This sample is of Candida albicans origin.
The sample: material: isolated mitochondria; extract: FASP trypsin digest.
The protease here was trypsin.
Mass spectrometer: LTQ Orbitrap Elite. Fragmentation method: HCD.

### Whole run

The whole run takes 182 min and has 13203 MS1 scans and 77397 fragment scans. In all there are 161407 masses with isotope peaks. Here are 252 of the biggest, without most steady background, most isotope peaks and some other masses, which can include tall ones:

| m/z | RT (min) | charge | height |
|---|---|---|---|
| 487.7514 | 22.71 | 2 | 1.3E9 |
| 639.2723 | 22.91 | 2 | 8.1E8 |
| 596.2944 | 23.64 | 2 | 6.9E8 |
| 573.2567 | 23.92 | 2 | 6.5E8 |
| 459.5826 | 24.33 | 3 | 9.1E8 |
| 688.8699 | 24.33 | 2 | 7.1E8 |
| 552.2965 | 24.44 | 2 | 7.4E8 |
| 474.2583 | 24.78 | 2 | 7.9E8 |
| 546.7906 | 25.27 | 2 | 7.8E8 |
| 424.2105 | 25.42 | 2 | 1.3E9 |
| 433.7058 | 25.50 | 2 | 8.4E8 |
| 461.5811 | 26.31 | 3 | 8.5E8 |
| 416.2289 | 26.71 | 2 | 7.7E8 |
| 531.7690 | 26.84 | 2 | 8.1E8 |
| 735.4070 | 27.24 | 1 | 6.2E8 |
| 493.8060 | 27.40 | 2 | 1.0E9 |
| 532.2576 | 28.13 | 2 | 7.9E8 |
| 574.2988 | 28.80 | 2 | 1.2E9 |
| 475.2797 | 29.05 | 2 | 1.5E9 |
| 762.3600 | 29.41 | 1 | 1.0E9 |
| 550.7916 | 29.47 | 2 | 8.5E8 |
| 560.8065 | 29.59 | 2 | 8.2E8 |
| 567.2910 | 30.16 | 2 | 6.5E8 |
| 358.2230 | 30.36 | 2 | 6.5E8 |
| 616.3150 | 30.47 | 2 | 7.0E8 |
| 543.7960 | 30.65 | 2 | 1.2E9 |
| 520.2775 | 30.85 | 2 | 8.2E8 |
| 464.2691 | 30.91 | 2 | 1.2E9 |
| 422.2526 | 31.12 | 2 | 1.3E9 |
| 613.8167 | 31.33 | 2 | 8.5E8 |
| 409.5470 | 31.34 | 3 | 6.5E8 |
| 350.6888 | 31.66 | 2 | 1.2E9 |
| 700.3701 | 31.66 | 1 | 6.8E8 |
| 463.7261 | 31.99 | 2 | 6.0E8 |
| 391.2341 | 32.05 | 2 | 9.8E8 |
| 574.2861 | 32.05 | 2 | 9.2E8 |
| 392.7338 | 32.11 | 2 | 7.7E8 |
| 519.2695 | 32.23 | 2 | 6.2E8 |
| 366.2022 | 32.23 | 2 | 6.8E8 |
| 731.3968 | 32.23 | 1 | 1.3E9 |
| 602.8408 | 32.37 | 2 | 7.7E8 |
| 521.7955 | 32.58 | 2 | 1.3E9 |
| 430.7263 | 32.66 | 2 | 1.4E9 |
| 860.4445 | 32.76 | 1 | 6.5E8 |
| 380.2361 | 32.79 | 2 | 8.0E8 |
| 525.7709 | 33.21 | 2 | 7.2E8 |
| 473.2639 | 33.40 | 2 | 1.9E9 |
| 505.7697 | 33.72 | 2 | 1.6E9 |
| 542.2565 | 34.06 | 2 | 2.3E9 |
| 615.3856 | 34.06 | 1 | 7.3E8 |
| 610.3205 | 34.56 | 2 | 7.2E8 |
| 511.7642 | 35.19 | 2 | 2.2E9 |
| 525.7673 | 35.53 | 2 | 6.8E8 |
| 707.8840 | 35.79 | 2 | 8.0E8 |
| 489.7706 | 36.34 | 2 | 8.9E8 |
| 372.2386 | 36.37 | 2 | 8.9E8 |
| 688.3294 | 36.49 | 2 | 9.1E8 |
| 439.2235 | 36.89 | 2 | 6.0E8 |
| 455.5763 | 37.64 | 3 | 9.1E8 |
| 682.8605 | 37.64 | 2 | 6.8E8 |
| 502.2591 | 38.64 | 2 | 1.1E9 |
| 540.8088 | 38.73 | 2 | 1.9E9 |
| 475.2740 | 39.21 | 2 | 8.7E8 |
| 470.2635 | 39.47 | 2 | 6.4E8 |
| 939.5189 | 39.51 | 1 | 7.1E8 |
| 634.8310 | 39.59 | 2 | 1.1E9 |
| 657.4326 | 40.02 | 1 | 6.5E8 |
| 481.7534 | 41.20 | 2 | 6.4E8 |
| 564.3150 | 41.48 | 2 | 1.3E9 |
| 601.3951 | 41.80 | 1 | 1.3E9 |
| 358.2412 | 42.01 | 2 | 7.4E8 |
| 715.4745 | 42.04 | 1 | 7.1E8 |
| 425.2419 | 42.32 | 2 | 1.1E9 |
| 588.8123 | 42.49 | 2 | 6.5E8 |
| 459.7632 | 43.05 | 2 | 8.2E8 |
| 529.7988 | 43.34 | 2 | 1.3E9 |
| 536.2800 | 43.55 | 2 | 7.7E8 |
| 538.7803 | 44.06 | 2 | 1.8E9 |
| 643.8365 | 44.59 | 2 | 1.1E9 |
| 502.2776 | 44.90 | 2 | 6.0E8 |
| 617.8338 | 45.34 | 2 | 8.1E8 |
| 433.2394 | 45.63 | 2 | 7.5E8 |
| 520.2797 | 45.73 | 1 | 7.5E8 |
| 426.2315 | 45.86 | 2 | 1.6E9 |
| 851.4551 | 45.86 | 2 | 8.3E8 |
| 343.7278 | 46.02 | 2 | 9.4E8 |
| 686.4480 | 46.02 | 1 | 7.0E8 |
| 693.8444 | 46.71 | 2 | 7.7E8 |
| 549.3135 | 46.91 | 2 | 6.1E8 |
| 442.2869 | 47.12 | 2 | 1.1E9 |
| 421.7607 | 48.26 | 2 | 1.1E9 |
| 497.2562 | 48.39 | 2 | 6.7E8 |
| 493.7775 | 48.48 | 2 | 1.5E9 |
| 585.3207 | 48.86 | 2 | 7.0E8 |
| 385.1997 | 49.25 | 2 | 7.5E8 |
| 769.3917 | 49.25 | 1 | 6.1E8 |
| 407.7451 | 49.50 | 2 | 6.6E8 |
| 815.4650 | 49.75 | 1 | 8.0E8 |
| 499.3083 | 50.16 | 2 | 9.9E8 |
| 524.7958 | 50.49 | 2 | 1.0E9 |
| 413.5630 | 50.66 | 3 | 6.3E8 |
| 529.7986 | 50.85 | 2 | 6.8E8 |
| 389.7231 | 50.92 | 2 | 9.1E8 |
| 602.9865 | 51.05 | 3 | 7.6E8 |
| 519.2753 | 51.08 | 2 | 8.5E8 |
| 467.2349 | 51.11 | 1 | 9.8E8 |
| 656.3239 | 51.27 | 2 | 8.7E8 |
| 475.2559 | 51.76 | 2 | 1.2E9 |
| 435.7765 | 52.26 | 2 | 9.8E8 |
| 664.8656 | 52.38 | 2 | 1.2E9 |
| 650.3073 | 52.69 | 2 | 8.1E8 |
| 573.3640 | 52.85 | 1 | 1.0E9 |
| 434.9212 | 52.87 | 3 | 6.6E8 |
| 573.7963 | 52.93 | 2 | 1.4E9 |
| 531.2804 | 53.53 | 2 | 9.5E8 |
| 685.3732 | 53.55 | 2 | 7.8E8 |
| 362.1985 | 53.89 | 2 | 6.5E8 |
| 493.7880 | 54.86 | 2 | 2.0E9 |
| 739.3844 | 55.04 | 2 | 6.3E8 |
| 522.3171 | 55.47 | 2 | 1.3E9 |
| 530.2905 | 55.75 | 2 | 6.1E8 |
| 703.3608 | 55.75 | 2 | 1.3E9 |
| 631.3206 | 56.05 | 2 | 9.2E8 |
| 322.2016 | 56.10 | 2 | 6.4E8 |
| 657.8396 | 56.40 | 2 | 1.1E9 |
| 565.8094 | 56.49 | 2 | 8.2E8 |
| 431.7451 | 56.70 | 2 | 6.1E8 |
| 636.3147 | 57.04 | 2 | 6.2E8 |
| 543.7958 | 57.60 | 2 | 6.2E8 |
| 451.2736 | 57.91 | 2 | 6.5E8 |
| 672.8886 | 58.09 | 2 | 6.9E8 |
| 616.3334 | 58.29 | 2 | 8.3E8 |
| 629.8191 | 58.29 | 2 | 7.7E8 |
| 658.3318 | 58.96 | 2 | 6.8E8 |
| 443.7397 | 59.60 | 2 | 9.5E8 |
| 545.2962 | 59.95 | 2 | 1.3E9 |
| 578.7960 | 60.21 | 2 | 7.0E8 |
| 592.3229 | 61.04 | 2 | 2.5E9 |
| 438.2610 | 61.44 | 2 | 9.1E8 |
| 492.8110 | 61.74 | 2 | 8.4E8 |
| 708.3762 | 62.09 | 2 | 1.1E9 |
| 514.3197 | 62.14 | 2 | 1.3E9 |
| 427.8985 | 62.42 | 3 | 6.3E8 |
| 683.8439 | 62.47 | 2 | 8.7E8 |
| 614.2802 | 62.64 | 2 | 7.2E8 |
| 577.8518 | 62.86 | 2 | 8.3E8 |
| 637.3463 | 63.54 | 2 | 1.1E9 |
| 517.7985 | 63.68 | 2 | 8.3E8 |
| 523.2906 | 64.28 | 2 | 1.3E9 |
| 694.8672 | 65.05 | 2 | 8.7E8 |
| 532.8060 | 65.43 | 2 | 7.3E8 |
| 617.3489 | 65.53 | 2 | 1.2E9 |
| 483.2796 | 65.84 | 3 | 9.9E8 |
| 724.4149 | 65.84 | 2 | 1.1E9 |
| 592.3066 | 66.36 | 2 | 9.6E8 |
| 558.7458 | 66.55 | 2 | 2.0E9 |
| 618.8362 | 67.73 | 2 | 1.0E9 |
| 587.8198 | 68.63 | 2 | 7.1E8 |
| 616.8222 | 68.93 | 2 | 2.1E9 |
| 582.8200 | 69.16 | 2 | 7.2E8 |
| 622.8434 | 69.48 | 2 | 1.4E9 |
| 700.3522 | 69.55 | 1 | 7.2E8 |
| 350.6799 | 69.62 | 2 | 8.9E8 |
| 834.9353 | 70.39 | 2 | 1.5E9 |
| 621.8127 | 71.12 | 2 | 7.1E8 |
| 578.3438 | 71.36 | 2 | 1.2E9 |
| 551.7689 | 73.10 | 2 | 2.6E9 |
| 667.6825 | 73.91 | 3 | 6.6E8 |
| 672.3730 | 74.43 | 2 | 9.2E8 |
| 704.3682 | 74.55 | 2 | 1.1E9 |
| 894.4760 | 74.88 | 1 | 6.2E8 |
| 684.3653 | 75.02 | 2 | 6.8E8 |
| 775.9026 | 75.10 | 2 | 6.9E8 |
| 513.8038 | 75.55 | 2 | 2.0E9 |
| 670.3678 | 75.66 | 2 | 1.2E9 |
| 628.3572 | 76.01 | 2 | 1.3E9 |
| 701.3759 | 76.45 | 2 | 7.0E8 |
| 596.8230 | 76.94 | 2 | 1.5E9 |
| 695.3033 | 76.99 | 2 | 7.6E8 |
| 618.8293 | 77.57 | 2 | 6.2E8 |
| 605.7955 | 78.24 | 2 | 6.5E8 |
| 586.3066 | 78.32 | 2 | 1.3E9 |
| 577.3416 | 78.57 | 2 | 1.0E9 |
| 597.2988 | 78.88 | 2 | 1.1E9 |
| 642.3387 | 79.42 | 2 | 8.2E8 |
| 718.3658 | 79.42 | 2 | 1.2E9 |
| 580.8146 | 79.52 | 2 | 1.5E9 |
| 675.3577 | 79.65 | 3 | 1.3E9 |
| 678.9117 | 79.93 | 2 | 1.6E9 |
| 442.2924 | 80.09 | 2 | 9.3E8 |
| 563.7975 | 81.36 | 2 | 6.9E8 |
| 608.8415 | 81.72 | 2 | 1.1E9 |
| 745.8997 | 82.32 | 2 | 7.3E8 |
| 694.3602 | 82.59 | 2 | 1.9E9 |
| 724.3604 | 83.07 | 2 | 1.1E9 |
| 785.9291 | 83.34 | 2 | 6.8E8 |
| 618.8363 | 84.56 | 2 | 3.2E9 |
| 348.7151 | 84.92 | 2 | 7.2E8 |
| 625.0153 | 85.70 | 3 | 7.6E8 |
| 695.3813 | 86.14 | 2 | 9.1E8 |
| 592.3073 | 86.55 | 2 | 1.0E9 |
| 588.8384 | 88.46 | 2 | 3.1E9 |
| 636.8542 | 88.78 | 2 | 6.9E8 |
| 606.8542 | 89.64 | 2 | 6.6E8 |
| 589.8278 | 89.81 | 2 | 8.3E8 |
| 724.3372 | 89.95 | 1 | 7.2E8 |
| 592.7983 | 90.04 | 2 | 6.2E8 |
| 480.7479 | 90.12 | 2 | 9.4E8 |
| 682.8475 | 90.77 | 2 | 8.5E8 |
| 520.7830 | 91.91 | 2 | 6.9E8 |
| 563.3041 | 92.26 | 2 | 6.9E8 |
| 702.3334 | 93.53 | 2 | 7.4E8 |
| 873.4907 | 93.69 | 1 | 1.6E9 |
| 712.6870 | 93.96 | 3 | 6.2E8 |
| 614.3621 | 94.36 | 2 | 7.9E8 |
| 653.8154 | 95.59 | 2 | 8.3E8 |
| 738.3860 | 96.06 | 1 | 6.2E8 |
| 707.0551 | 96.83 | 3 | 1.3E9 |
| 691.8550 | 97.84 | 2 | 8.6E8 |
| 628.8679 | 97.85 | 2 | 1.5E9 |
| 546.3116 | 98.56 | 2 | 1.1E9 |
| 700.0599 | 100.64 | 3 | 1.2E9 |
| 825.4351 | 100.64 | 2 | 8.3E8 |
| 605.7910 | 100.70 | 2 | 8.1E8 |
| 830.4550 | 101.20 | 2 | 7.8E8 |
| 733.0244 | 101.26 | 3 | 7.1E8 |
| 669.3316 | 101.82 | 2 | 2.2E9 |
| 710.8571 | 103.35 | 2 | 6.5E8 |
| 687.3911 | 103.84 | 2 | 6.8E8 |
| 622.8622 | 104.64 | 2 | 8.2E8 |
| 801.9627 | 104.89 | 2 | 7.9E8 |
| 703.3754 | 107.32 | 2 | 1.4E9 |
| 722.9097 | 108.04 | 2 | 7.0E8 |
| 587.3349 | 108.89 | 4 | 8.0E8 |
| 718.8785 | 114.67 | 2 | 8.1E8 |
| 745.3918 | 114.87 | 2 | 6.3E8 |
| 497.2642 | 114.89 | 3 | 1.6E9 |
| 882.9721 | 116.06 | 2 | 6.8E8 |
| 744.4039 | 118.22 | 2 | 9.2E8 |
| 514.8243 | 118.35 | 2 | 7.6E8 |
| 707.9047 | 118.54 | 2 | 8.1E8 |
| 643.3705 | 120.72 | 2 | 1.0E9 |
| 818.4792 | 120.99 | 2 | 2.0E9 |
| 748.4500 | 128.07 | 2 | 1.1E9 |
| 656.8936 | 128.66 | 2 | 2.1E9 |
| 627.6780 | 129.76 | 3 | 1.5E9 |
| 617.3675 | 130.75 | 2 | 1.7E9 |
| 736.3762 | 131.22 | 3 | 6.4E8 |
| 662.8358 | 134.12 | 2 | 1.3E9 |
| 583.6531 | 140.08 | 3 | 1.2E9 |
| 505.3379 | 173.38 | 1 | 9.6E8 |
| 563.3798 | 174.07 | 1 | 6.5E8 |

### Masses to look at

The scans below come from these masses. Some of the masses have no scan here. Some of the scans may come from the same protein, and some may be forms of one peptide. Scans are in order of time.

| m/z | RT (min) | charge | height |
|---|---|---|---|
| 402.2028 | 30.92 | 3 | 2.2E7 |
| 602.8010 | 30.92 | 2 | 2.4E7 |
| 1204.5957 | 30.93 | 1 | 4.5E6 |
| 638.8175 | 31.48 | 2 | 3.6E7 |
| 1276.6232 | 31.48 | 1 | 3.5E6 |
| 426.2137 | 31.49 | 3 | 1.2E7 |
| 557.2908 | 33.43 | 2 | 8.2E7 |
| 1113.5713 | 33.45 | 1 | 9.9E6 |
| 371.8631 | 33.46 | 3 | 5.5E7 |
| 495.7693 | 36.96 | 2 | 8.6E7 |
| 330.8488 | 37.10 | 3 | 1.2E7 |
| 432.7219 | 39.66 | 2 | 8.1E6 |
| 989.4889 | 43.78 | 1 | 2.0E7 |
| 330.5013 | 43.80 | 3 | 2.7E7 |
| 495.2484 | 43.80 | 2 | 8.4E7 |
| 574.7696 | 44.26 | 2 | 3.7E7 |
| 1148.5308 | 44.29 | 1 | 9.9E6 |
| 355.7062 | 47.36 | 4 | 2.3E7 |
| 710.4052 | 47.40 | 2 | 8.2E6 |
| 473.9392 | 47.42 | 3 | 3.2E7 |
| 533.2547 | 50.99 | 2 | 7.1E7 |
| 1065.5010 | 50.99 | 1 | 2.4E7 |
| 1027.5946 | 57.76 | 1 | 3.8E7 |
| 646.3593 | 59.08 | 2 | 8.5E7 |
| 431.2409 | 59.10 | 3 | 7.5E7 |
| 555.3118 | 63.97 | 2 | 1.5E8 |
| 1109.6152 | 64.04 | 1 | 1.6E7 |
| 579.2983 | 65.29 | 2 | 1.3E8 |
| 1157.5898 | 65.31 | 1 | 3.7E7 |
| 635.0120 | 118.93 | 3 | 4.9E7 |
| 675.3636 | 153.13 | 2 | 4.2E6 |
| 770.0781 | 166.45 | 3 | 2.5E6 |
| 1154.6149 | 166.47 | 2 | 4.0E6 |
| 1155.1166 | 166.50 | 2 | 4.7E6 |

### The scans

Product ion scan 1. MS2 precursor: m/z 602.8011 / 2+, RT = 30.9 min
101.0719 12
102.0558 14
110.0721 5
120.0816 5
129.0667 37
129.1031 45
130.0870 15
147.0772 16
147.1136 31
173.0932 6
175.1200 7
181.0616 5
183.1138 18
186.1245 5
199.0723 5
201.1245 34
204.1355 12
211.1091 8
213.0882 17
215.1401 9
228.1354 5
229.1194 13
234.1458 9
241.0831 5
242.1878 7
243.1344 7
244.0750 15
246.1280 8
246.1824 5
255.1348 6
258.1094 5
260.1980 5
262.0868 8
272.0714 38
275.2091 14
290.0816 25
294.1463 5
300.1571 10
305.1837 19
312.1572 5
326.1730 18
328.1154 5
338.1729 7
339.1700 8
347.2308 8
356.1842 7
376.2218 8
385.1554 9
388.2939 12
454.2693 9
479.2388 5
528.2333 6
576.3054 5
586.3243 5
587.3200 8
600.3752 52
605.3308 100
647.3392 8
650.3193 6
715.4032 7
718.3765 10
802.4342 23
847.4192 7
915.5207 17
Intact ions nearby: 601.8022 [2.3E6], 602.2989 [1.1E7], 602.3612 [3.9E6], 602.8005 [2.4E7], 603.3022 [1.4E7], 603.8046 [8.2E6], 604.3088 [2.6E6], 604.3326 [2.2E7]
Assigned peaks: 102.0558 (a1); 129.1031 (y1-H2O); 130.0870 (y1-NH3); 147.1136 (y1); 262.0868 (a2); 272.0714 (b2-H2O); 275.2091 (y2); 290.0816 (b2); 326.1730 (internal PDL); 328.1154 (internal DPD); 385.1554 (b3-H2O); 388.2939 (y3); 454.2693 (internal PDLK); 600.3752 (y5); 715.4032 (y6); 802.4342 (y7); 915.5207 (y8)
Proposed peptides:
- EC[Carbamidomethyl]LSDPDLKK (prob. 99%)

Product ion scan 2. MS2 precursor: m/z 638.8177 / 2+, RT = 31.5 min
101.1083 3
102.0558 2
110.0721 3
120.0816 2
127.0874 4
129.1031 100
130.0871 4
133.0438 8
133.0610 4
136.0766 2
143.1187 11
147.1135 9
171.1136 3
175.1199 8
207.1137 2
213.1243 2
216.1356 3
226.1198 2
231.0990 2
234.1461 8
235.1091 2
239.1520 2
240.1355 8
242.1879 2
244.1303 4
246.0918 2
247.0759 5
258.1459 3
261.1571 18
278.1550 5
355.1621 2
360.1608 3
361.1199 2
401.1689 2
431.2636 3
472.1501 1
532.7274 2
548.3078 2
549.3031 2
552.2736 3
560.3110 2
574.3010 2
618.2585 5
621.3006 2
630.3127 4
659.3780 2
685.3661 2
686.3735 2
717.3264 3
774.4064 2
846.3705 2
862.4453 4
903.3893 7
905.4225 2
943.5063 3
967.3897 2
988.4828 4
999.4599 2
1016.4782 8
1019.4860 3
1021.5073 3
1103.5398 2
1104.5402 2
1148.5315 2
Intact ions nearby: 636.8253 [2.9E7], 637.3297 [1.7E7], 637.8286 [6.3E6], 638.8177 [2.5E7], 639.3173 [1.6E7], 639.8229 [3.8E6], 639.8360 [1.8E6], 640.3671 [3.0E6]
Assigned peaks: 101.1083 (a1); 102.0558 (E immonium); 133.0610 (y1); 240.1355 (b2-H2O); 244.1303 (y2-NH3); 258.1459 (b2); 261.1571 (y2); 355.1621 (b3-NH3); 361.1199 (internal NMD); 401.1689 (internal DVEG); 431.2636 (y4); 560.3110 (y5); 618.2585 (b5); 659.3780 (y6); 717.3264 (b6); 774.4064 (y7); 846.3705 (b7); 903.3893 (b8); 988.4828 (a9); 999.4599 (b9-NH3); 1016.4782 (b9); 1019.4860 (y9); 1148.5315 (y10)
Proposed peptides:
- KENMDVEGIKN (prob. 99%)

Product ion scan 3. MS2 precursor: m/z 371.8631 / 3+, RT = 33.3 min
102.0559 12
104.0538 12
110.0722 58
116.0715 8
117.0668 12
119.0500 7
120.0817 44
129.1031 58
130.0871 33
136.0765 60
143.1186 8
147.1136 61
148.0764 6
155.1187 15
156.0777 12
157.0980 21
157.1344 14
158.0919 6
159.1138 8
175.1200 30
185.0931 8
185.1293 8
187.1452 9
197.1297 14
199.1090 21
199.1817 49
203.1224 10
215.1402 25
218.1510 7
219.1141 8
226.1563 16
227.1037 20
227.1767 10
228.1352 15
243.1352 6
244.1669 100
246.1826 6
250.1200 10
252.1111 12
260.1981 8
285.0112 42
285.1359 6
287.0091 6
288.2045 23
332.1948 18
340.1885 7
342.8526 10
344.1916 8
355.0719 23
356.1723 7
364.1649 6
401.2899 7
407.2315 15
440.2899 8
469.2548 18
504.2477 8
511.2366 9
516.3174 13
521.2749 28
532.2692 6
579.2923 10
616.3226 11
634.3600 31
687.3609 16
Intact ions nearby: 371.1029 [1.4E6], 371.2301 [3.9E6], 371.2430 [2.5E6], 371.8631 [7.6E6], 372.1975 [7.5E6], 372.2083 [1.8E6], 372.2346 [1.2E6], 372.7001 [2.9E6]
Assigned peaks: 102.0559 (E immonium); 110.0722 (H immonium); 120.0817 (F immonium); 129.1031 (y1-H2O); 130.0871 (y1-NH3); 147.1136 (y1); 157.0980 (a2); 185.0931 (b2); 218.1510 (y2); 332.1948 (y3); 340.1885 (internal PEL); 342.8526 (y9+++); 356.1723 (internal AFH); 469.2548 (y4); 616.3226 (y5); 687.3609 (y6)
Proposed peptides:
- SPELAFHNAK (prob. 99%)

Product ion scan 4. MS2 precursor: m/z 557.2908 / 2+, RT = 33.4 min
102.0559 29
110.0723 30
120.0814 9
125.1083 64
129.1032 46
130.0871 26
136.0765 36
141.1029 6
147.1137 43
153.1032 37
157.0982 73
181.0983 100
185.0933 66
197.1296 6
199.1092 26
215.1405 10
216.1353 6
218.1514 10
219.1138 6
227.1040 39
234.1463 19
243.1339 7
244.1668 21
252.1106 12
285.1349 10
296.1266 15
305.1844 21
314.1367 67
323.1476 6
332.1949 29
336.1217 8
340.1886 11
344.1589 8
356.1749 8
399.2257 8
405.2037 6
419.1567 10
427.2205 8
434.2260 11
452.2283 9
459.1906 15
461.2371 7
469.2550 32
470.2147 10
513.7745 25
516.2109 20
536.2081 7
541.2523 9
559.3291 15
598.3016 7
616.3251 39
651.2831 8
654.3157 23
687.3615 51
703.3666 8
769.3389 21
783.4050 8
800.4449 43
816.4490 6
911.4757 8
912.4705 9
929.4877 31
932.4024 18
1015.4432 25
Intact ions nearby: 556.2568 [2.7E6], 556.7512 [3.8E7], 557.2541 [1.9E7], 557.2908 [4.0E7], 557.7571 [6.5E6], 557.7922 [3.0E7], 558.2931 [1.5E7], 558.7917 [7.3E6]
The same neutral mass as scan 3, at another charge and at about the same time. Recurring here: that scan's b2, y1, y2, y3, y4, y5 and y6.
Assigned peaks: 102.0559 (E immonium); 110.0723 (H immonium); 120.0814 (F immonium); 129.1032 (y1-H2O); 130.0871 (y1-NH3); 147.1137 (y1); 157.0982 (a2); 185.0933 (b2); 199.1092 (internal PE-CO); 215.1405 (internal EL-CO); 218.1514 (y2); 219.1138 (internal AF); 227.1040 (internal PE); 243.1339 (internal EL); 252.1106 (internal HN); 285.1349 (internal FH); 296.1266 (b3-H2O); 314.1367 (b3); 323.1476 (internal HNA); 332.1949 (y3); 340.1886 (internal PEL); 356.1749 (internal AFH); 399.2257 (a4); 427.2205 (b4); 452.2283 (y4-NH3); 469.2550 (y4); 470.2147 (internal AFHN); 513.7745 (y9++); 616.3251 (y5); 687.3615 (y6); 800.4449 (y7); 911.4757 (y8-H2O); 912.4705 (y8-NH3); 929.4877 (y8)
Proposed peptides:
- SPELAFHNAK (prob. 99%)

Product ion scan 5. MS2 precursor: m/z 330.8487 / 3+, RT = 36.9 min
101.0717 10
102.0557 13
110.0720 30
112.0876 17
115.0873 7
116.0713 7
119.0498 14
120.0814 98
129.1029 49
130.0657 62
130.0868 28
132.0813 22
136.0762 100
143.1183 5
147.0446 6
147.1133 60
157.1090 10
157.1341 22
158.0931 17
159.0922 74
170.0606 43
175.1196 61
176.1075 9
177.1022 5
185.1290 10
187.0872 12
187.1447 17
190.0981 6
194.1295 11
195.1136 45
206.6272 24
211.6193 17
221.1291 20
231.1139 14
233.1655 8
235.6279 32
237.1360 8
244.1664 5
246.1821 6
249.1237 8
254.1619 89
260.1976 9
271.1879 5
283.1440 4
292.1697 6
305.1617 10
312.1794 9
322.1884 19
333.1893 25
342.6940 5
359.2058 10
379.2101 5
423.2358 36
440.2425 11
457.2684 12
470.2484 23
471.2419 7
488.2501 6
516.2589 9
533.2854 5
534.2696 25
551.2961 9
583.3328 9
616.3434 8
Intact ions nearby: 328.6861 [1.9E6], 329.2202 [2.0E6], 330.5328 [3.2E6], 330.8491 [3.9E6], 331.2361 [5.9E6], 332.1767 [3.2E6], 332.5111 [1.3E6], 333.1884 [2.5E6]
Assigned peaks: 101.0717 (Q immonium); 112.0876 (R-NH3 immonium); 120.0814 (F immonium); 157.1090 (y1-H2O); 158.0931 (y1-NH3); 159.0922 (W immonium); 175.1196 (y1); 211.6193 (b3-H2O++); 237.1360 (b2-NH3); 254.1619 (b2); 305.1617 (y2-NH3); 322.1884 (y2); 423.2358 (y3); 440.2425 (b3); 533.2854 (y4-H2O); 534.2696 (y4-NH3); 551.2961 (y4)
Proposed peptides:
- RPWQTFR (prob. 99%)

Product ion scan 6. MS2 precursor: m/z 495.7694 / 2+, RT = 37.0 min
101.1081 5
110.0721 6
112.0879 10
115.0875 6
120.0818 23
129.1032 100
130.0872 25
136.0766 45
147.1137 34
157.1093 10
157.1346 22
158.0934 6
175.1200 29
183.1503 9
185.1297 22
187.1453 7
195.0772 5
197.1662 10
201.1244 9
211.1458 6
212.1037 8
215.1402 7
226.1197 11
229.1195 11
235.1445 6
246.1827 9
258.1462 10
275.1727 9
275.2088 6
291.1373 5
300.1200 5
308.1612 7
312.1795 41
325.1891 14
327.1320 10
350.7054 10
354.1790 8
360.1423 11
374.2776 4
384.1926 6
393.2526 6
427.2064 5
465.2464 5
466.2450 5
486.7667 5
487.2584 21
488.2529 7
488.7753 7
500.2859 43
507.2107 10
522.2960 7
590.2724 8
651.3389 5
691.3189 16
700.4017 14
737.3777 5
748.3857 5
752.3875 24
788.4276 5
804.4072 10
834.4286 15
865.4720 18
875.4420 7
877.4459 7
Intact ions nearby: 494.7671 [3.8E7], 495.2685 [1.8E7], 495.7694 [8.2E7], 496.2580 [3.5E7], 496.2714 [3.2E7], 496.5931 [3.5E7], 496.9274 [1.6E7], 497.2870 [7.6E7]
Assigned peaks: 101.1081 (K immonium); 129.1032 (y1-H2O); 130.0872 (y1-NH3); 136.0766 (Y immonium); 147.1137 (y1); 201.1244 (a2); 229.1195 (b2); 258.1462 (y2-NH3); 275.1727 (y2); 354.1790 (internal PQQ); 486.7667 (p-H2O++); 487.2584 (p-NH3++); 500.2859 (y4); 877.4459 (y7)
Proposed peptides:
- IDYVPQQK (prob. 80%)
Likely also present: NPIYPSDPNDVKK [z=3] - 212.1037 (b2); 275.2088 (y2); 325.1891 (b3); 374.2776 (y3); 488.2529 (b4); 700.4017 (y6)

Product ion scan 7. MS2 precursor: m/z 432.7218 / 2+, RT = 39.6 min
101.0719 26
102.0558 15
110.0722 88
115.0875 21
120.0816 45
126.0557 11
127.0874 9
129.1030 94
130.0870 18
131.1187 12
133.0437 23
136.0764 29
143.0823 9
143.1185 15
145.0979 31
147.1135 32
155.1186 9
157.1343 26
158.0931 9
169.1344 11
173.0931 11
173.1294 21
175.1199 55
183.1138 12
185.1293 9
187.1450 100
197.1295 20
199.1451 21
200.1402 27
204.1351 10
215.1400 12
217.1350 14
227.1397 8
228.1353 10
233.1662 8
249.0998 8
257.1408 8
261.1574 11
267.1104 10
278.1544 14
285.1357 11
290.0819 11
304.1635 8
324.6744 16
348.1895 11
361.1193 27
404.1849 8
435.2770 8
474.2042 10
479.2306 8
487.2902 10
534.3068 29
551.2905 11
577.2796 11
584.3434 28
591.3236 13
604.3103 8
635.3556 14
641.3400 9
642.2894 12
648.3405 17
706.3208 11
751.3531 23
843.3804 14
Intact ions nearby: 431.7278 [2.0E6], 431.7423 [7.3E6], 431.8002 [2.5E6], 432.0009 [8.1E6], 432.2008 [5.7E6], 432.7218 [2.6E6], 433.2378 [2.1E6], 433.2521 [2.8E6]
Assigned peaks: 102.0558 (E immonium); 129.1030 (y1-H2O); 130.0870 (y1-NH3); 133.0437 (C(cam) immonium); 147.1135 (y1); 278.1544 (y2); 474.2042 (b4); 591.3236 (y5); 751.3531 (y6)
Proposed peptides:
- IC[Carbamidomethyl]EALMK (prob. 90%)

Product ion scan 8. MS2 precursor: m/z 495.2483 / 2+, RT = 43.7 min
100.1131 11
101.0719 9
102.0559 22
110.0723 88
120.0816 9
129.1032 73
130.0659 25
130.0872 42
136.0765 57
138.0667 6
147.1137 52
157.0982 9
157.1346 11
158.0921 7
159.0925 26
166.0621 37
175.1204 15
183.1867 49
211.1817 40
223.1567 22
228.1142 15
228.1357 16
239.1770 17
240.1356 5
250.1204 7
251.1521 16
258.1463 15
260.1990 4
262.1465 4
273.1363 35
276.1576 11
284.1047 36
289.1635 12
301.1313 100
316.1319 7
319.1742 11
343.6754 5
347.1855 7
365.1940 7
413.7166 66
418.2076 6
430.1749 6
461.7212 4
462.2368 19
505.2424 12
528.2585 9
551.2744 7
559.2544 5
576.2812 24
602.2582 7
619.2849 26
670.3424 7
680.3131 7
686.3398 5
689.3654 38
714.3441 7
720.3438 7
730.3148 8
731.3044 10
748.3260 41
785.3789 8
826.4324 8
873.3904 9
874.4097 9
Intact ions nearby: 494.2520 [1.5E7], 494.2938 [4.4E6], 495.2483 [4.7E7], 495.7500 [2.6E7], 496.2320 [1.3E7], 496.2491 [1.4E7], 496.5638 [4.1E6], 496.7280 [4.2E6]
Assigned peaks: 102.0559 (E immonium); 110.0723 (H immonium); 129.1032 (y1-H2O); 130.0872 (y1-NH3); 136.0765 (Y immonium); 147.1137 (y1); 159.0925 (W immonium); 223.1567 (internal HI-CO); 228.1357 (internal IN); 251.1521 (internal HI); 258.1463 (y2-H2O); 273.1363 (a2); 276.1576 (y2); 301.1313 (b2); 316.1319 (internal WE); 365.1940 (internal HIN); 413.7166 (y6++); 430.1749 (internal NWE); 462.2368 (y3); 528.2585 (b4); 551.2744 (internal HINW); 559.2544 (y4-NH3); 576.2812 (y4); 689.3654 (y5); 714.3441 (b5); 826.4324 (y6)
Proposed peptides:
- YHINWEK (prob. 99%)

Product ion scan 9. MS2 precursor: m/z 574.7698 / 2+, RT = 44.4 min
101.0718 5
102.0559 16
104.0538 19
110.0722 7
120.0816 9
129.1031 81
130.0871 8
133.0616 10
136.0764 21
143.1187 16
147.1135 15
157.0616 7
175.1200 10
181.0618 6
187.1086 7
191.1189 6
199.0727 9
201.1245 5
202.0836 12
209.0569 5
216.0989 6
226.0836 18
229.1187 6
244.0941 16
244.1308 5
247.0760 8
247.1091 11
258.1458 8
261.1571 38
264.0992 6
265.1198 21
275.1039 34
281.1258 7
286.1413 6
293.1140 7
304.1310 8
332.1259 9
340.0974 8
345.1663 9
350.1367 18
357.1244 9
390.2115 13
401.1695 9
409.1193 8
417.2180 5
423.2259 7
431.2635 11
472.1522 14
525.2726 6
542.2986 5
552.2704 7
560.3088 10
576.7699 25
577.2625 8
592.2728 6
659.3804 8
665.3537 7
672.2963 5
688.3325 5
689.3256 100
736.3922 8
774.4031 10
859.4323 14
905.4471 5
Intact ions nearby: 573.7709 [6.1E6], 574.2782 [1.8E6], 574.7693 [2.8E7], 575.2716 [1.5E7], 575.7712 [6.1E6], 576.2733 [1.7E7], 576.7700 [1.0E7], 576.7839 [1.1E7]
Against scan 2, this peptide measures about 128.10 Da lighter. The peaks in common include scan 2's y1, y2, y4, y5, y6 and y7.
Assigned peaks: 102.0559 (a1); 104.0538 (M immonium); 133.0616 (y1); 216.0989 (a2); 226.0836 (b2-H2O); 244.0941 (b2); 244.1308 (y2-NH3); 261.1571 (y2); 286.1413 (internal VEG); 357.1244 (b3-H2O); 401.1695 (internal DVEG); 431.2635 (y4); 472.1522 (b4-H2O); 542.2986 (y5-H2O); 560.3088 (y5); 659.3804 (y6); 774.4031 (y7); 905.4471 (y8)
Proposed peptides:
- ENMDVEGIKN (prob. 99%)

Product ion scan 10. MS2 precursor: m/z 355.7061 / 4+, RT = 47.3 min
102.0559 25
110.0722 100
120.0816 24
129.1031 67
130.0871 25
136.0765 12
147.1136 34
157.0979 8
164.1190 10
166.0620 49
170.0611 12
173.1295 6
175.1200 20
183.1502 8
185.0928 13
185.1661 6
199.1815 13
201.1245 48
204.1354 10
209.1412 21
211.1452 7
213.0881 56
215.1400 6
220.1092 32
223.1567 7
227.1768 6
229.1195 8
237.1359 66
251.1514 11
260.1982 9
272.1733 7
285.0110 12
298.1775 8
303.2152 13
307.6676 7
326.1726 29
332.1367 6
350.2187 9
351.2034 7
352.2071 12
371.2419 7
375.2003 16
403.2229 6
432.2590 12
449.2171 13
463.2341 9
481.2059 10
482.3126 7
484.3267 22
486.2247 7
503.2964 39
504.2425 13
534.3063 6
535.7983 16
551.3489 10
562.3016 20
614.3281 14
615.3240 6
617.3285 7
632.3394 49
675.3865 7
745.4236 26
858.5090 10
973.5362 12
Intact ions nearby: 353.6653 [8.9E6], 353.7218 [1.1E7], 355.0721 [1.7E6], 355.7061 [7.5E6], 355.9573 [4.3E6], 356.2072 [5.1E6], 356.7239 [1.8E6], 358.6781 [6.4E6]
Assigned peaks: 102.0559 (E immonium); 110.0722 (H immonium); 129.1031 (y1-H2O); 130.0871 (y1-NH3); 147.1136 (y1); 185.1661 (a2); 303.2152 (y2); 307.6676 (y5-H2O++); 326.1726 (internal PDI); 350.2187 (b3); 351.2034 (p-H2O++++); 403.2229 (y10+++); 432.2590 (y3); 449.2171 (internal VHPD); 463.2341 (internal HPDI); 503.2964 (y4); 534.3063 (a5); 535.7983 (y9++); 562.3016 (b5); 614.3281 (y5-H2O); 632.3394 (y5); 675.3865 (b6); 745.4236 (y6); 858.5090 (y7); 973.5362 (y8)
Proposed peptides:
- IVHPDILEAERK (prob. 99%)

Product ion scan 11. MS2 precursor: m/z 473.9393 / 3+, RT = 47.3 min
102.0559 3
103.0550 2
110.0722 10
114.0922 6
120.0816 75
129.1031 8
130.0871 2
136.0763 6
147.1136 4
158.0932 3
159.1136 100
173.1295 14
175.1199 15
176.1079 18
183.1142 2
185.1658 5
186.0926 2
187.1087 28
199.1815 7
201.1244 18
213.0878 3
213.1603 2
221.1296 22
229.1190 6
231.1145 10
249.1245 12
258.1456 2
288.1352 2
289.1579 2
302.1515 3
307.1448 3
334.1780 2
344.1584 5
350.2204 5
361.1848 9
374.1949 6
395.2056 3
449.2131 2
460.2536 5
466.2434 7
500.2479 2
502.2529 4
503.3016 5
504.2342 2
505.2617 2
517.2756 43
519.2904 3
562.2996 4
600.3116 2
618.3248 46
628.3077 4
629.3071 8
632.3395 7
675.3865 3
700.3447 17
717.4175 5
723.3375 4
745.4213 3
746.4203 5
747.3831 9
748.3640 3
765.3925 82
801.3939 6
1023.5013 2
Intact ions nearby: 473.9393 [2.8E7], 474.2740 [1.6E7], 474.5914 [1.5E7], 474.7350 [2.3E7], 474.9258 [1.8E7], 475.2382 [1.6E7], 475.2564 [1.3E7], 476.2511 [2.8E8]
Same neutral mass as scan 10, in a different charge state and at about the same time. The peaks in common include scan 10's b3, b5, b6, y1, y4, y5 and y6.
Assigned peaks: 102.0559 (E immonium); 110.0722 (H immonium); 129.1031 (y1-H2O); 130.0871 (y1-NH3); 147.1136 (y1); 185.1658 (a2); 213.1603 (b2); 350.2204 (b3); 503.3016 (y4); 562.2996 (b5); 632.3395 (y5); 675.3865 (b6); 745.4213 (y6)
Proposed peptides:
- IVHPDILEAERK (prob. 90%)
Likely also present: FTAYAGYR [z=2] - 175.1199 (y1); 249.1245 (b2); 395.2056 (y3); 466.2434 (y4); 629.3071 (y5); 700.3447 (y6); 801.3939 (y7)

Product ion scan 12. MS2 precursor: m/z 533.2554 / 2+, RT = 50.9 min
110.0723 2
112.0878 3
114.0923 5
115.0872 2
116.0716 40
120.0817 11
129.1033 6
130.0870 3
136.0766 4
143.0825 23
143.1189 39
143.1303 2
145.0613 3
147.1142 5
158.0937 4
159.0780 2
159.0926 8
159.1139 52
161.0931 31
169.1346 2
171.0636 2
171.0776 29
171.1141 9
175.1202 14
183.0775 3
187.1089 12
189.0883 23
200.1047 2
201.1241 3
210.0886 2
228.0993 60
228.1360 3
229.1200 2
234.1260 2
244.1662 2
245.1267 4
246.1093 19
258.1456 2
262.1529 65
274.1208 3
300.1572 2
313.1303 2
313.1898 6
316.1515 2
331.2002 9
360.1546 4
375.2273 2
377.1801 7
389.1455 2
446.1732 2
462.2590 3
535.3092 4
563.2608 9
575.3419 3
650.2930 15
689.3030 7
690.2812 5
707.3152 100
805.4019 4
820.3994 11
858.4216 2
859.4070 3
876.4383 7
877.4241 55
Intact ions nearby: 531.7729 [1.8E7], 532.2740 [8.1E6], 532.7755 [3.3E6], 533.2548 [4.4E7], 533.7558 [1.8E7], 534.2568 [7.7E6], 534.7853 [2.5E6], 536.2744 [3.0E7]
Assigned peaks: 112.0878 (R-NH3 immonium); 143.1189 (internal GI-CO); 145.0613 (internal GS); 158.0937 (y1-NH3); 159.0780 (internal TG); 159.0926 (W immonium); 161.0931 (a2); 171.0776 (b2-H2O); 171.1141 (internal GI); 175.1202 (y1); 189.0883 (b2); 228.0993 (b3-H2O); 228.1360 (internal GIG); 245.1267 (y2-NH3); 246.1093 (b3); 258.1456 (internal IGS); 262.1529 (y2); 274.1208 (internal SW); 360.1546 (y3-NH3); 377.1801 (y3); 389.1455 (internal SWD); 446.1732 (internal GSWD); 563.2608 (y4); 650.2930 (y5); 689.3030 (y6-H2O); 707.3152 (y6); 820.3994 (y7); 859.4070 (y8-H2O); 877.4241 (y8)
Proposed peptides:
- STGIGSWDSR (prob. 99%)

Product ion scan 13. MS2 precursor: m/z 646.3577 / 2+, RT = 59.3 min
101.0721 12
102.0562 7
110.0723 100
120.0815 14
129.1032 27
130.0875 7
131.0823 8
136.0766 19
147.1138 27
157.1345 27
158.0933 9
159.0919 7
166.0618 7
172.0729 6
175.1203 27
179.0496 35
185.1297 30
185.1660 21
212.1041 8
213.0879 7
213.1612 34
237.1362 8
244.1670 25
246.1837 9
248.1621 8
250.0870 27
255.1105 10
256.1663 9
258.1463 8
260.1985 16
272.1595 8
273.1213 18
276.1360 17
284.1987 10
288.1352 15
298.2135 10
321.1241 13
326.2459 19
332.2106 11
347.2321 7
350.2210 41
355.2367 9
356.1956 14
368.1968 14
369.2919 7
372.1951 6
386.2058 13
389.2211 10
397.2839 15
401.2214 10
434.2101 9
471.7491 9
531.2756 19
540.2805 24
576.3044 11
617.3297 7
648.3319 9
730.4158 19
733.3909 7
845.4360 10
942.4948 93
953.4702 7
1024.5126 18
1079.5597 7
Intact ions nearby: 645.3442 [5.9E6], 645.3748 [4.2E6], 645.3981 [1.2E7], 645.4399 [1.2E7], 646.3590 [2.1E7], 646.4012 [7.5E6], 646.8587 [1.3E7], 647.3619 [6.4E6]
Compared with scan 10, this peptide measures about 128.09 Da lighter. Shared peaks include that scan's b3. Shifted by that mass, divided by the ion's charge: scan 10's y2 to 175.1203 (y1 here), y6 to 617.3297 (y5 here), y7 to 730.4158 (y6 here), y8 to 845.4360 (y7 here), y9++ to 471.7491 (y8++ here).
Assigned peaks: 102.0562 (E immonium); 110.0723 (H immonium); 158.0933 (y1-NH3); 175.1203 (y1); 185.1660 (a2); 213.0879 (internal PD); 213.1612 (b2); 237.1362 (internal VH); 332.2106 (b3-H2O); 350.2210 (b3); 471.7491 (y8++); 531.2756 (y9-H2O++); 540.2805 (y9++); 617.3297 (y5); 730.4158 (y6); 845.4360 (y7); 942.4948 (y8); 1079.5597 (y9)
Proposed peptides:
- IVHPDILEAER (prob. 99%)

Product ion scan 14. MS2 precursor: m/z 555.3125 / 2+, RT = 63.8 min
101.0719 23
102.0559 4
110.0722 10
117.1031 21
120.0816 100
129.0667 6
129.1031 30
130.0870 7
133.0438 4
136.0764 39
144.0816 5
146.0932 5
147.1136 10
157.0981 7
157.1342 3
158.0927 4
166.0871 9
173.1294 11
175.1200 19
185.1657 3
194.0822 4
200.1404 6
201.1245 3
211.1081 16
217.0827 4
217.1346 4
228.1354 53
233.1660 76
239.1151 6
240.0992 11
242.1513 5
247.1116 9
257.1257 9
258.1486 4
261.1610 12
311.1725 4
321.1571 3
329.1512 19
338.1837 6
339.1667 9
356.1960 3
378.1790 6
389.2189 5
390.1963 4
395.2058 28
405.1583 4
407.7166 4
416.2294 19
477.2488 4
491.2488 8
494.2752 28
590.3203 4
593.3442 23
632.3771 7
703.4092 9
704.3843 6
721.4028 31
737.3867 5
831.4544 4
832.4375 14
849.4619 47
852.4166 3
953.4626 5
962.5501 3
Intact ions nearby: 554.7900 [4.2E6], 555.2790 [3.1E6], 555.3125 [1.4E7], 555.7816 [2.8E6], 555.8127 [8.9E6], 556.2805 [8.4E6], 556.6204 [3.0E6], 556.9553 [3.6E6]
Assigned peaks: 101.0719 (Q immonium); 120.0816 (F immonium); 129.1031 (internal VG-CO); 136.0764 (Y immonium); 157.0981 (internal VG); 158.0927 (y1-NH3); 175.1200 (y1); 200.1404 (internal QV-CO); 228.1354 (internal QV); 233.1660 (a2); 242.1513 (internal IQ); 257.1257 (internal QQ); 261.1610 (b2); 321.1571 (y2-NH3); 338.1837 (y2); 356.1960 (internal QQV); 378.1790 (y3-NH3); 389.2189 (b3); 395.2058 (y3); 477.2488 (y4-NH3); 494.2752 (y4); 593.3442 (y5); 721.4028 (y6); 832.4375 (y7-NH3); 849.4619 (y7); 962.5501 (y8)
Proposed peptides:
- FIQQVVGYR (prob. 99%)

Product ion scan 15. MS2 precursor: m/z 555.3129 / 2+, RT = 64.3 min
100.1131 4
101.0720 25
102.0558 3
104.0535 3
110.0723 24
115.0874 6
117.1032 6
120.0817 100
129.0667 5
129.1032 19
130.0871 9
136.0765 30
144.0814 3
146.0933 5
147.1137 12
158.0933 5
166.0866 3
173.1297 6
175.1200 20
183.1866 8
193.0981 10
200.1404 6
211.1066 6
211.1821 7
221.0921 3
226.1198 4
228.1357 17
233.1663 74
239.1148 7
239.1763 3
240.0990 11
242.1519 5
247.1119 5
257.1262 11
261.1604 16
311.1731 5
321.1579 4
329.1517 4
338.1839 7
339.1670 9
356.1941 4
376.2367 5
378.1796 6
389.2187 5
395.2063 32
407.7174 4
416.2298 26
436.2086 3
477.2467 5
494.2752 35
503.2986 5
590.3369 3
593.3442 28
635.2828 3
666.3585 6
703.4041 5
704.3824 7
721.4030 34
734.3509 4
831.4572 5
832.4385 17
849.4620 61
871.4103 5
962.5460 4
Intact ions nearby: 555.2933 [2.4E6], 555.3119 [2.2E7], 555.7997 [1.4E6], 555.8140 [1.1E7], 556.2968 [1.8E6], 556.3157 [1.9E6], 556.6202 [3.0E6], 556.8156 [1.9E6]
Same precursor as scan 14. Recurring here: that scan's y1, y2, y3, y4, y5, y6, y7 and y8.
Assigned peaks: 101.0720 (Q immonium); 120.0817 (F immonium); 136.0765 (Y immonium); 158.0933 (y1-NH3); 175.1200 (y1); 193.0981 (internal GY-CO); 200.1404 (internal QV-CO); 221.0921 (internal GY); 228.1357 (internal QV); 233.1663 (a2); 242.1519 (internal IQ); 257.1262 (internal QQ); 261.1604 (b2); 321.1579 (y2-NH3); 338.1839 (y2); 356.1941 (internal QQV); 378.1796 (y3-NH3); 389.2187 (b3); 395.2063 (y3); 477.2467 (y4-NH3); 494.2752 (y4); 593.3442 (y5); 704.3824 (y6-NH3); 721.4030 (y6); 832.4385 (y7-NH3); 849.4620 (y7); 962.5460 (y8)
Proposed peptides:
- FIQQVVGYR (prob. 99%)

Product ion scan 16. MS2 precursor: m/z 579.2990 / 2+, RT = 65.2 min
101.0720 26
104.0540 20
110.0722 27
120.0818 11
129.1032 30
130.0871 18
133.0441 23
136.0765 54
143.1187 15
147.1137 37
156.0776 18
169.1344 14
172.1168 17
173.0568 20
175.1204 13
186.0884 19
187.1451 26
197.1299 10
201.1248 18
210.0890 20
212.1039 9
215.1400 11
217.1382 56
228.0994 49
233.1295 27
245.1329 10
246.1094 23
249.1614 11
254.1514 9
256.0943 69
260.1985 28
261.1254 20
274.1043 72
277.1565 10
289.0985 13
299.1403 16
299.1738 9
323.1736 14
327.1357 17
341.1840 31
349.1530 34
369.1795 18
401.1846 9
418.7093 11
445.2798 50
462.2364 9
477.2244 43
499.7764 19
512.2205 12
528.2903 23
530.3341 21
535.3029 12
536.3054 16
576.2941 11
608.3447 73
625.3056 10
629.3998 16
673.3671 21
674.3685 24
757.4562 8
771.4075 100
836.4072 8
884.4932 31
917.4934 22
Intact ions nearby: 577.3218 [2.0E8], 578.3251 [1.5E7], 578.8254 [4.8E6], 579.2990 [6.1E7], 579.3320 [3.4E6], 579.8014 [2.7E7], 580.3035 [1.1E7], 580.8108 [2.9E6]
Assigned peaks: 101.0720 (Q immonium); 129.1032 (y1-H2O); 130.0871 (y1-NH3); 136.0765 (Y immonium); 147.1137 (y1); 173.0568 (b2); 246.1094 (a3); 256.0943 (b3-H2O); 260.1985 (y2); 274.1043 (b3); 299.1738 (internal GQL); 349.1530 (internal YGQ); 369.1795 (b4-H2O); 445.2798 (y4); 462.2364 (internal YGQL); 512.2205 (internal YYGQ); 608.3447 (y5); 771.4075 (y6); 884.4932 (y7)
Proposed peptides:
- DGTLYYGQLK (prob. 99%)

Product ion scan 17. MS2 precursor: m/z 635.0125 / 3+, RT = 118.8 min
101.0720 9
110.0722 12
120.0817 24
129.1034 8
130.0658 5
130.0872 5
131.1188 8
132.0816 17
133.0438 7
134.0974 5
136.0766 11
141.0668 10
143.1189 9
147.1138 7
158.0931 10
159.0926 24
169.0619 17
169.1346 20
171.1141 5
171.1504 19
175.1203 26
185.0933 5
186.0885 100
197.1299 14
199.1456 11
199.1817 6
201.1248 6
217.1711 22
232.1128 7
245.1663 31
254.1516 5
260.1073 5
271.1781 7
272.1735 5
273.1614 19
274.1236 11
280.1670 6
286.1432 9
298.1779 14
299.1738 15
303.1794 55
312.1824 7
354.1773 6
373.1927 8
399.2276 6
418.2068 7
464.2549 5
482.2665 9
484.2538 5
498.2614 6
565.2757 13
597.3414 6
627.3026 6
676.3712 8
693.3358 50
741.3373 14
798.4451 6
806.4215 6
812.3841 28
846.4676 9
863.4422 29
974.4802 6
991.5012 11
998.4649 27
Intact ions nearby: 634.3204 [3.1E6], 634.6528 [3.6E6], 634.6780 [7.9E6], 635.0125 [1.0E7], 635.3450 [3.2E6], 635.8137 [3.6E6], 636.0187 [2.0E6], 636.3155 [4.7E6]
Assigned peaks: nothing assigned
Proposed peptides: no reliable match

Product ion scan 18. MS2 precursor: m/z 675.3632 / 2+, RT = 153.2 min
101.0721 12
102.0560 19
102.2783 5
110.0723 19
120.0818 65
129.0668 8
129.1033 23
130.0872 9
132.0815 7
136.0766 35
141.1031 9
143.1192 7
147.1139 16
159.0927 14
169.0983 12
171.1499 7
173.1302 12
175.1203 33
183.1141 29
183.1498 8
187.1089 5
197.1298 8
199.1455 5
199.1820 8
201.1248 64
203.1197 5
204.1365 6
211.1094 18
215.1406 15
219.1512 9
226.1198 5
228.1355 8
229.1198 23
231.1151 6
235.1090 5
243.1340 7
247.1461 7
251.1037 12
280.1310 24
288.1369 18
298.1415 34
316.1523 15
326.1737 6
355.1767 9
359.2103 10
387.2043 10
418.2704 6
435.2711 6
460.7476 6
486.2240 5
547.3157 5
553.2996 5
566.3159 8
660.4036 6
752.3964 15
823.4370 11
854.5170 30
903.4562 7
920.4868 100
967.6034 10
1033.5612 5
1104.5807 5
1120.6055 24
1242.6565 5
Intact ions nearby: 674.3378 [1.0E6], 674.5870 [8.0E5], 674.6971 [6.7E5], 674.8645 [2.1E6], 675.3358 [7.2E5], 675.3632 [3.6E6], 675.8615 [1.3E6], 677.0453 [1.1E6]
Assigned peaks: 102.0560 (a1); 120.0818 (F immonium); 141.1031 (internal PA-CO); 159.0927 (W immonium); 169.0983 (internal PA); 175.1203 (y1); 187.1089 (internal VS); 201.1248 (a2); 211.1094 (b2-H2O); 229.1198 (b2); 298.1415 (b3-H2O); 316.1523 (b3); 355.1767 (internal PAW); 435.2711 (y3); 460.7476 (y7++); 486.2240 (internal PAWM); 566.3159 (y4); 752.3964 (y5); 823.4370 (y6); 903.4562 (y7-NH3); 920.4868 (y7); 1120.6055 (y9)
Proposed peptides:
- EVSLPAWMFLR via the M+1 peak (prob. 99%)

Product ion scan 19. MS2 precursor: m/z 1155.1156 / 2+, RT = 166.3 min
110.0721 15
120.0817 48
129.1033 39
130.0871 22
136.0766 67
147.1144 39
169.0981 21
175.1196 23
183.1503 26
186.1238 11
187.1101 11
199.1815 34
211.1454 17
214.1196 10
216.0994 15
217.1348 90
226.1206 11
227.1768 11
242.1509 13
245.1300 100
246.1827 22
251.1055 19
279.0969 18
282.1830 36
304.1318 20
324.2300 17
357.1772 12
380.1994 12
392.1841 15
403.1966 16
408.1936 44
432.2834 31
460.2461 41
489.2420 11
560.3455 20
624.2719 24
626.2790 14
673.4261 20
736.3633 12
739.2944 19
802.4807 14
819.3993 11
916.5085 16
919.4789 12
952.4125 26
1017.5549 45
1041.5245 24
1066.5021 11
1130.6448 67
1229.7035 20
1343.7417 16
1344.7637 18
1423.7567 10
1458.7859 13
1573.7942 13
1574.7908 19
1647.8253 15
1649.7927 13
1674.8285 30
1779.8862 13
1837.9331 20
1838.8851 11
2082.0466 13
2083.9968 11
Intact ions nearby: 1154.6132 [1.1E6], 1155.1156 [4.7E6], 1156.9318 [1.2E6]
Assigned peaks: 120.0817 (F immonium); 129.1033 (y1-H2O); 130.0871 (y1-NH3); 136.0766 (Y immonium); 147.1144 (y1); 169.0981 (internal SV-H2O); 183.1503 (internal LP-CO); 186.1238 (internal NV-CO); 187.1101 (internal SV); 199.1815 (a2); 211.1454 (internal LP); 214.1196 (internal NV); 216.0994 (internal TN); 217.1348 (internal PF-CO); 227.1768 (b2); 242.1509 (internal LQ); 245.1300 (internal PF); 246.1827 (y2); 324.2300 (b3); 357.1772 (internal NEL); 408.1936 (internal PFY); 432.2834 (y4); 560.3455 (y5); 624.2719 (internal PFYTD); 673.4261 (y6); 739.2944 (internal PFYTDD); 802.4807 (y7); 916.5085 (y8); 919.4789 (y16++); 1017.5549 (y9); 1041.5245 (y18++); 1130.6448 (y10); 1229.7035 (y11); 1343.7417 (y12); 1458.7859 (y13); 1573.7942 (y14); 1574.7908 (y14 isotope); 1674.8285 (y15); 1837.9331 (y16); 2082.0466 (y18)
Proposed peptides:
- LLPFYTDDNVITNELQSVVK via the M+1 peak (prob. 99%)

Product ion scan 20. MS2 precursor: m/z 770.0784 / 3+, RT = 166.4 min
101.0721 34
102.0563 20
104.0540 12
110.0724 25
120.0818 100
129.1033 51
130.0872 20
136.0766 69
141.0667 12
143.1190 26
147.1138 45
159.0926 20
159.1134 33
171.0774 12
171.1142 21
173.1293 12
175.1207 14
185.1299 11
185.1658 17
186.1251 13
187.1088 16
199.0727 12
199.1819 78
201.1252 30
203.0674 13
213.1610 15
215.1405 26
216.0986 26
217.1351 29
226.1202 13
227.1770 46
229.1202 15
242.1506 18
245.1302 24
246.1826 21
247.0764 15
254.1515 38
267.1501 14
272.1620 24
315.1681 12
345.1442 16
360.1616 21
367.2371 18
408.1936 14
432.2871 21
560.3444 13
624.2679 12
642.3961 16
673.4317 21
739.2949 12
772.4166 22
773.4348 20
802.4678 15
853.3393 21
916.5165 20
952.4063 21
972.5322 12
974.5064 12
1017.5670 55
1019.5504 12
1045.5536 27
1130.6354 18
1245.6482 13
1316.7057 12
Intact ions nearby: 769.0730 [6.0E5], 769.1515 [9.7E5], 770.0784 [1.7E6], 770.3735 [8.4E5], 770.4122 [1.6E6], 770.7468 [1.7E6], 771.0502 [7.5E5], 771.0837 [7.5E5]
Assigned peaks: 101.0721 (Q immonium); 102.0563 (E immonium); 120.0818 (F immonium); 129.1033 (y1-H2O); 130.0872 (y1-NH3); 136.0766 (Y immonium); 147.1138 (y1); 173.1293 (y3++); 199.1819 (a2); 227.1770 (b2); 246.1826 (y2); 272.1620 (y5-NH3++); 315.1681 (internal QSV); 345.1442 (internal TNE); 408.1936 (internal PFY); 432.2871 (y4); 560.3444 (y5); 624.2679 (internal PFYTD); 673.4317 (y6); 739.2949 (internal PFYTDD); 802.4678 (y7); 916.5165 (y8); 1017.5670 (y9); 1130.6354 (y10)
Proposed peptides:
- LLPFYTDDNVITNELQSVVK (prob. 99%)

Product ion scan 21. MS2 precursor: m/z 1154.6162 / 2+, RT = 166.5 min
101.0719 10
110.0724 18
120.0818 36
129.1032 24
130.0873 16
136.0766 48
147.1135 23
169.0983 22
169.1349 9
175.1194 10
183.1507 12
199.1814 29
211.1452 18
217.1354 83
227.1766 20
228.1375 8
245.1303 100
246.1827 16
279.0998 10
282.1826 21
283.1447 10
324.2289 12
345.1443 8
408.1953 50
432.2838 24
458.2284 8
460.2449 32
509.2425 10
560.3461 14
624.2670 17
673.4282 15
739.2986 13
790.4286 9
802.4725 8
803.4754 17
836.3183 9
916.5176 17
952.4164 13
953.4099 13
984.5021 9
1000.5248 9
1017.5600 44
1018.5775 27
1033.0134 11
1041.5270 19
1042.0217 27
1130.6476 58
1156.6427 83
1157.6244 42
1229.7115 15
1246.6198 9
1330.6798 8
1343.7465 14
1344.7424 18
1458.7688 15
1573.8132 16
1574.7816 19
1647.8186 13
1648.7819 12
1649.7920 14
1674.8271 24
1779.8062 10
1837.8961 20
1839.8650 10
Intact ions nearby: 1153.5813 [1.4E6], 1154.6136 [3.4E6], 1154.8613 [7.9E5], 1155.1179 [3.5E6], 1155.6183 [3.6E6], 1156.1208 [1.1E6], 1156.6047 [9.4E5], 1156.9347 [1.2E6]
The same neutral mass as scan 20, in a different charge state and at about the same time. Shared peaks include that scan's y2, y4, y5, y6, y7, y8, y9 and y10.
Assigned peaks: 101.0719 (Q immonium); 120.0818 (F immonium); 129.1032 (y1-H2O); 130.0873 (y1-NH3); 136.0766 (Y immonium); 147.1135 (y1); 199.1814 (a2); 227.1766 (b2); 246.1827 (y2); 324.2289 (b3); 345.1443 (internal TNE); 408.1953 (internal PFY); 432.2838 (y4); 458.2284 (internal ITNE); 509.2425 (internal PFYT); 560.3461 (y5); 624.2670 (internal PFYTD); 673.4282 (y6); 739.2986 (internal PFYTDD); 802.4725 (y7); 916.5176 (y8); 1000.5248 (y9-NH3); 1017.5600 (y9); 1033.0134 (y18-NH3++); 1041.5270 (y18++); 1042.0217 (y18++ isotope); 1130.6476 (y10); 1229.7115 (y11); 1343.7465 (y12); 1344.7424 (y12 isotope); 1458.7688 (y13); 1573.8132 (y14)
Proposed peptides:
- LLPFYTDDNVITNELQSVVK (prob. 99%)

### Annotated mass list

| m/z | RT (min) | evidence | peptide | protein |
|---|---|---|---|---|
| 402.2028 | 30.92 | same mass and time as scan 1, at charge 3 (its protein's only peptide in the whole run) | EC[Carbamidomethyl]LSDPDLKK | Mitochondrial protein PET191 (A0A1D8PIZ2) (rests on one peptide) |
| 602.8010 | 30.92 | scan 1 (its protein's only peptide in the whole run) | EC[Carbamidomethyl]LSDPDLKK | Mitochondrial protein PET191 (A0A1D8PIZ2) (rests on one peptide) |
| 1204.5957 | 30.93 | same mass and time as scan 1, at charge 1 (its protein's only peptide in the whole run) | EC[Carbamidomethyl]LSDPDLKK | Mitochondrial protein PET191 (A0A1D8PIZ2) (rests on one peptide) |
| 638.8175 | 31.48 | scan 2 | KENMDVEGIKN | MRPL27 |
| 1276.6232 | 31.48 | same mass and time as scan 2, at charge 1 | KENMDVEGIKN | MRPL27 |
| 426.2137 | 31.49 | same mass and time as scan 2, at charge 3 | KENMDVEGIKN | MRPL27 |
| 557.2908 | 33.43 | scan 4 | SPELAFHNAK | MRPL27 |
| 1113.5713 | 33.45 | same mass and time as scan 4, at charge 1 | SPELAFHNAK | MRPL27 |
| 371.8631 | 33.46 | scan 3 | SPELAFHNAK | MRPL27 |
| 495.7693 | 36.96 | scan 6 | IDYVPQQK (uncertain) | - |
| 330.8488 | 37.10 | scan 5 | RPWQTFR | MRPL27 |
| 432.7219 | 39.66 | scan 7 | IC[Carbamidomethyl]EALMK | USP domain-containing protein (A0A1D8PFI5) |
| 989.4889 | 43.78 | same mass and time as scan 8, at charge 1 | YHINWEK | MRPL27 |
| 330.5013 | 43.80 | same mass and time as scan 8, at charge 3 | YHINWEK | MRPL27 |
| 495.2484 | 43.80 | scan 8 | YHINWEK | MRPL27 |
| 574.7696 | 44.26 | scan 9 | ENMDVEGIKN | MRPL27 |
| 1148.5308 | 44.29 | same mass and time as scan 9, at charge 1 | ENMDVEGIKN | MRPL27 |
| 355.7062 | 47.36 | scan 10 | IVHPDILEAERK | MRPL27 |
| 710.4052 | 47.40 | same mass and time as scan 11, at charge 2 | IVHPDILEAERK | MRPL27 |
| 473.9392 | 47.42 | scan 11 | IVHPDILEAERK | MRPL27 |
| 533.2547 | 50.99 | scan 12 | STGIGSWDSR | MRPL27 |
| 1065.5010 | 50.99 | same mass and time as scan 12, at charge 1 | STGIGSWDSR | MRPL27 |
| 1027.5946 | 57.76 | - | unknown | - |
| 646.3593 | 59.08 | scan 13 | IVHPDILEAER | MRPL27 |
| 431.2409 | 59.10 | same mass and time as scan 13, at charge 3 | IVHPDILEAER | MRPL27 |
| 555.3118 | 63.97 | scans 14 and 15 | FIQQVVGYR | MRPL27 |
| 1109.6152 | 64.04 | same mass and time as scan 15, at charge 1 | FIQQVVGYR | MRPL27 |
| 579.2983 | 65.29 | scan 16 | DGTLYYGQLK | MRPL27 |
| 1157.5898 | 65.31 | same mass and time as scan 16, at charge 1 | DGTLYYGQLK | MRPL27 |
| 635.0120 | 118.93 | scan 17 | unknown | - |
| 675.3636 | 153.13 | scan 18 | EVSLPAWMFLR via the M+1 peak | USP domain-containing protein (A0A1D8PFI5) |
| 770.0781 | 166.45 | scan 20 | LLPFYTDDNVITNELQSVVK | USP domain-containing protein (A0A1D8PFI5) |
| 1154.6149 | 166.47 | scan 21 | LLPFYTDDNVITNELQSVVK | USP domain-containing protein (A0A1D8PFI5) |
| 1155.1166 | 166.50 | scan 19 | LLPFYTDDNVITNELQSVVK via the M+1 peak | USP domain-containing protein (A0A1D8PFI5) |

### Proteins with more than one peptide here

- Scans 2, 3, 4, 5, 8, 9, 10, 11, 12, 13, 14, 15 and 16: 10 peptides of Mitochondrial 54S ribosomal protein YmL27 (MRPL27, Q5AHY8). These scans cover residues 19-35, 58-67, 70-76, 102-110, 115-124 and 147-168 of its 168 residues.
- Scans 7, 18, 19, 20 and 21: 3 peptides of USP domain-containing protein (CAALFM_C112740WA, A0A1D8PFI5). These scans cover residues 204-210 and 472-502 of its 940 residues.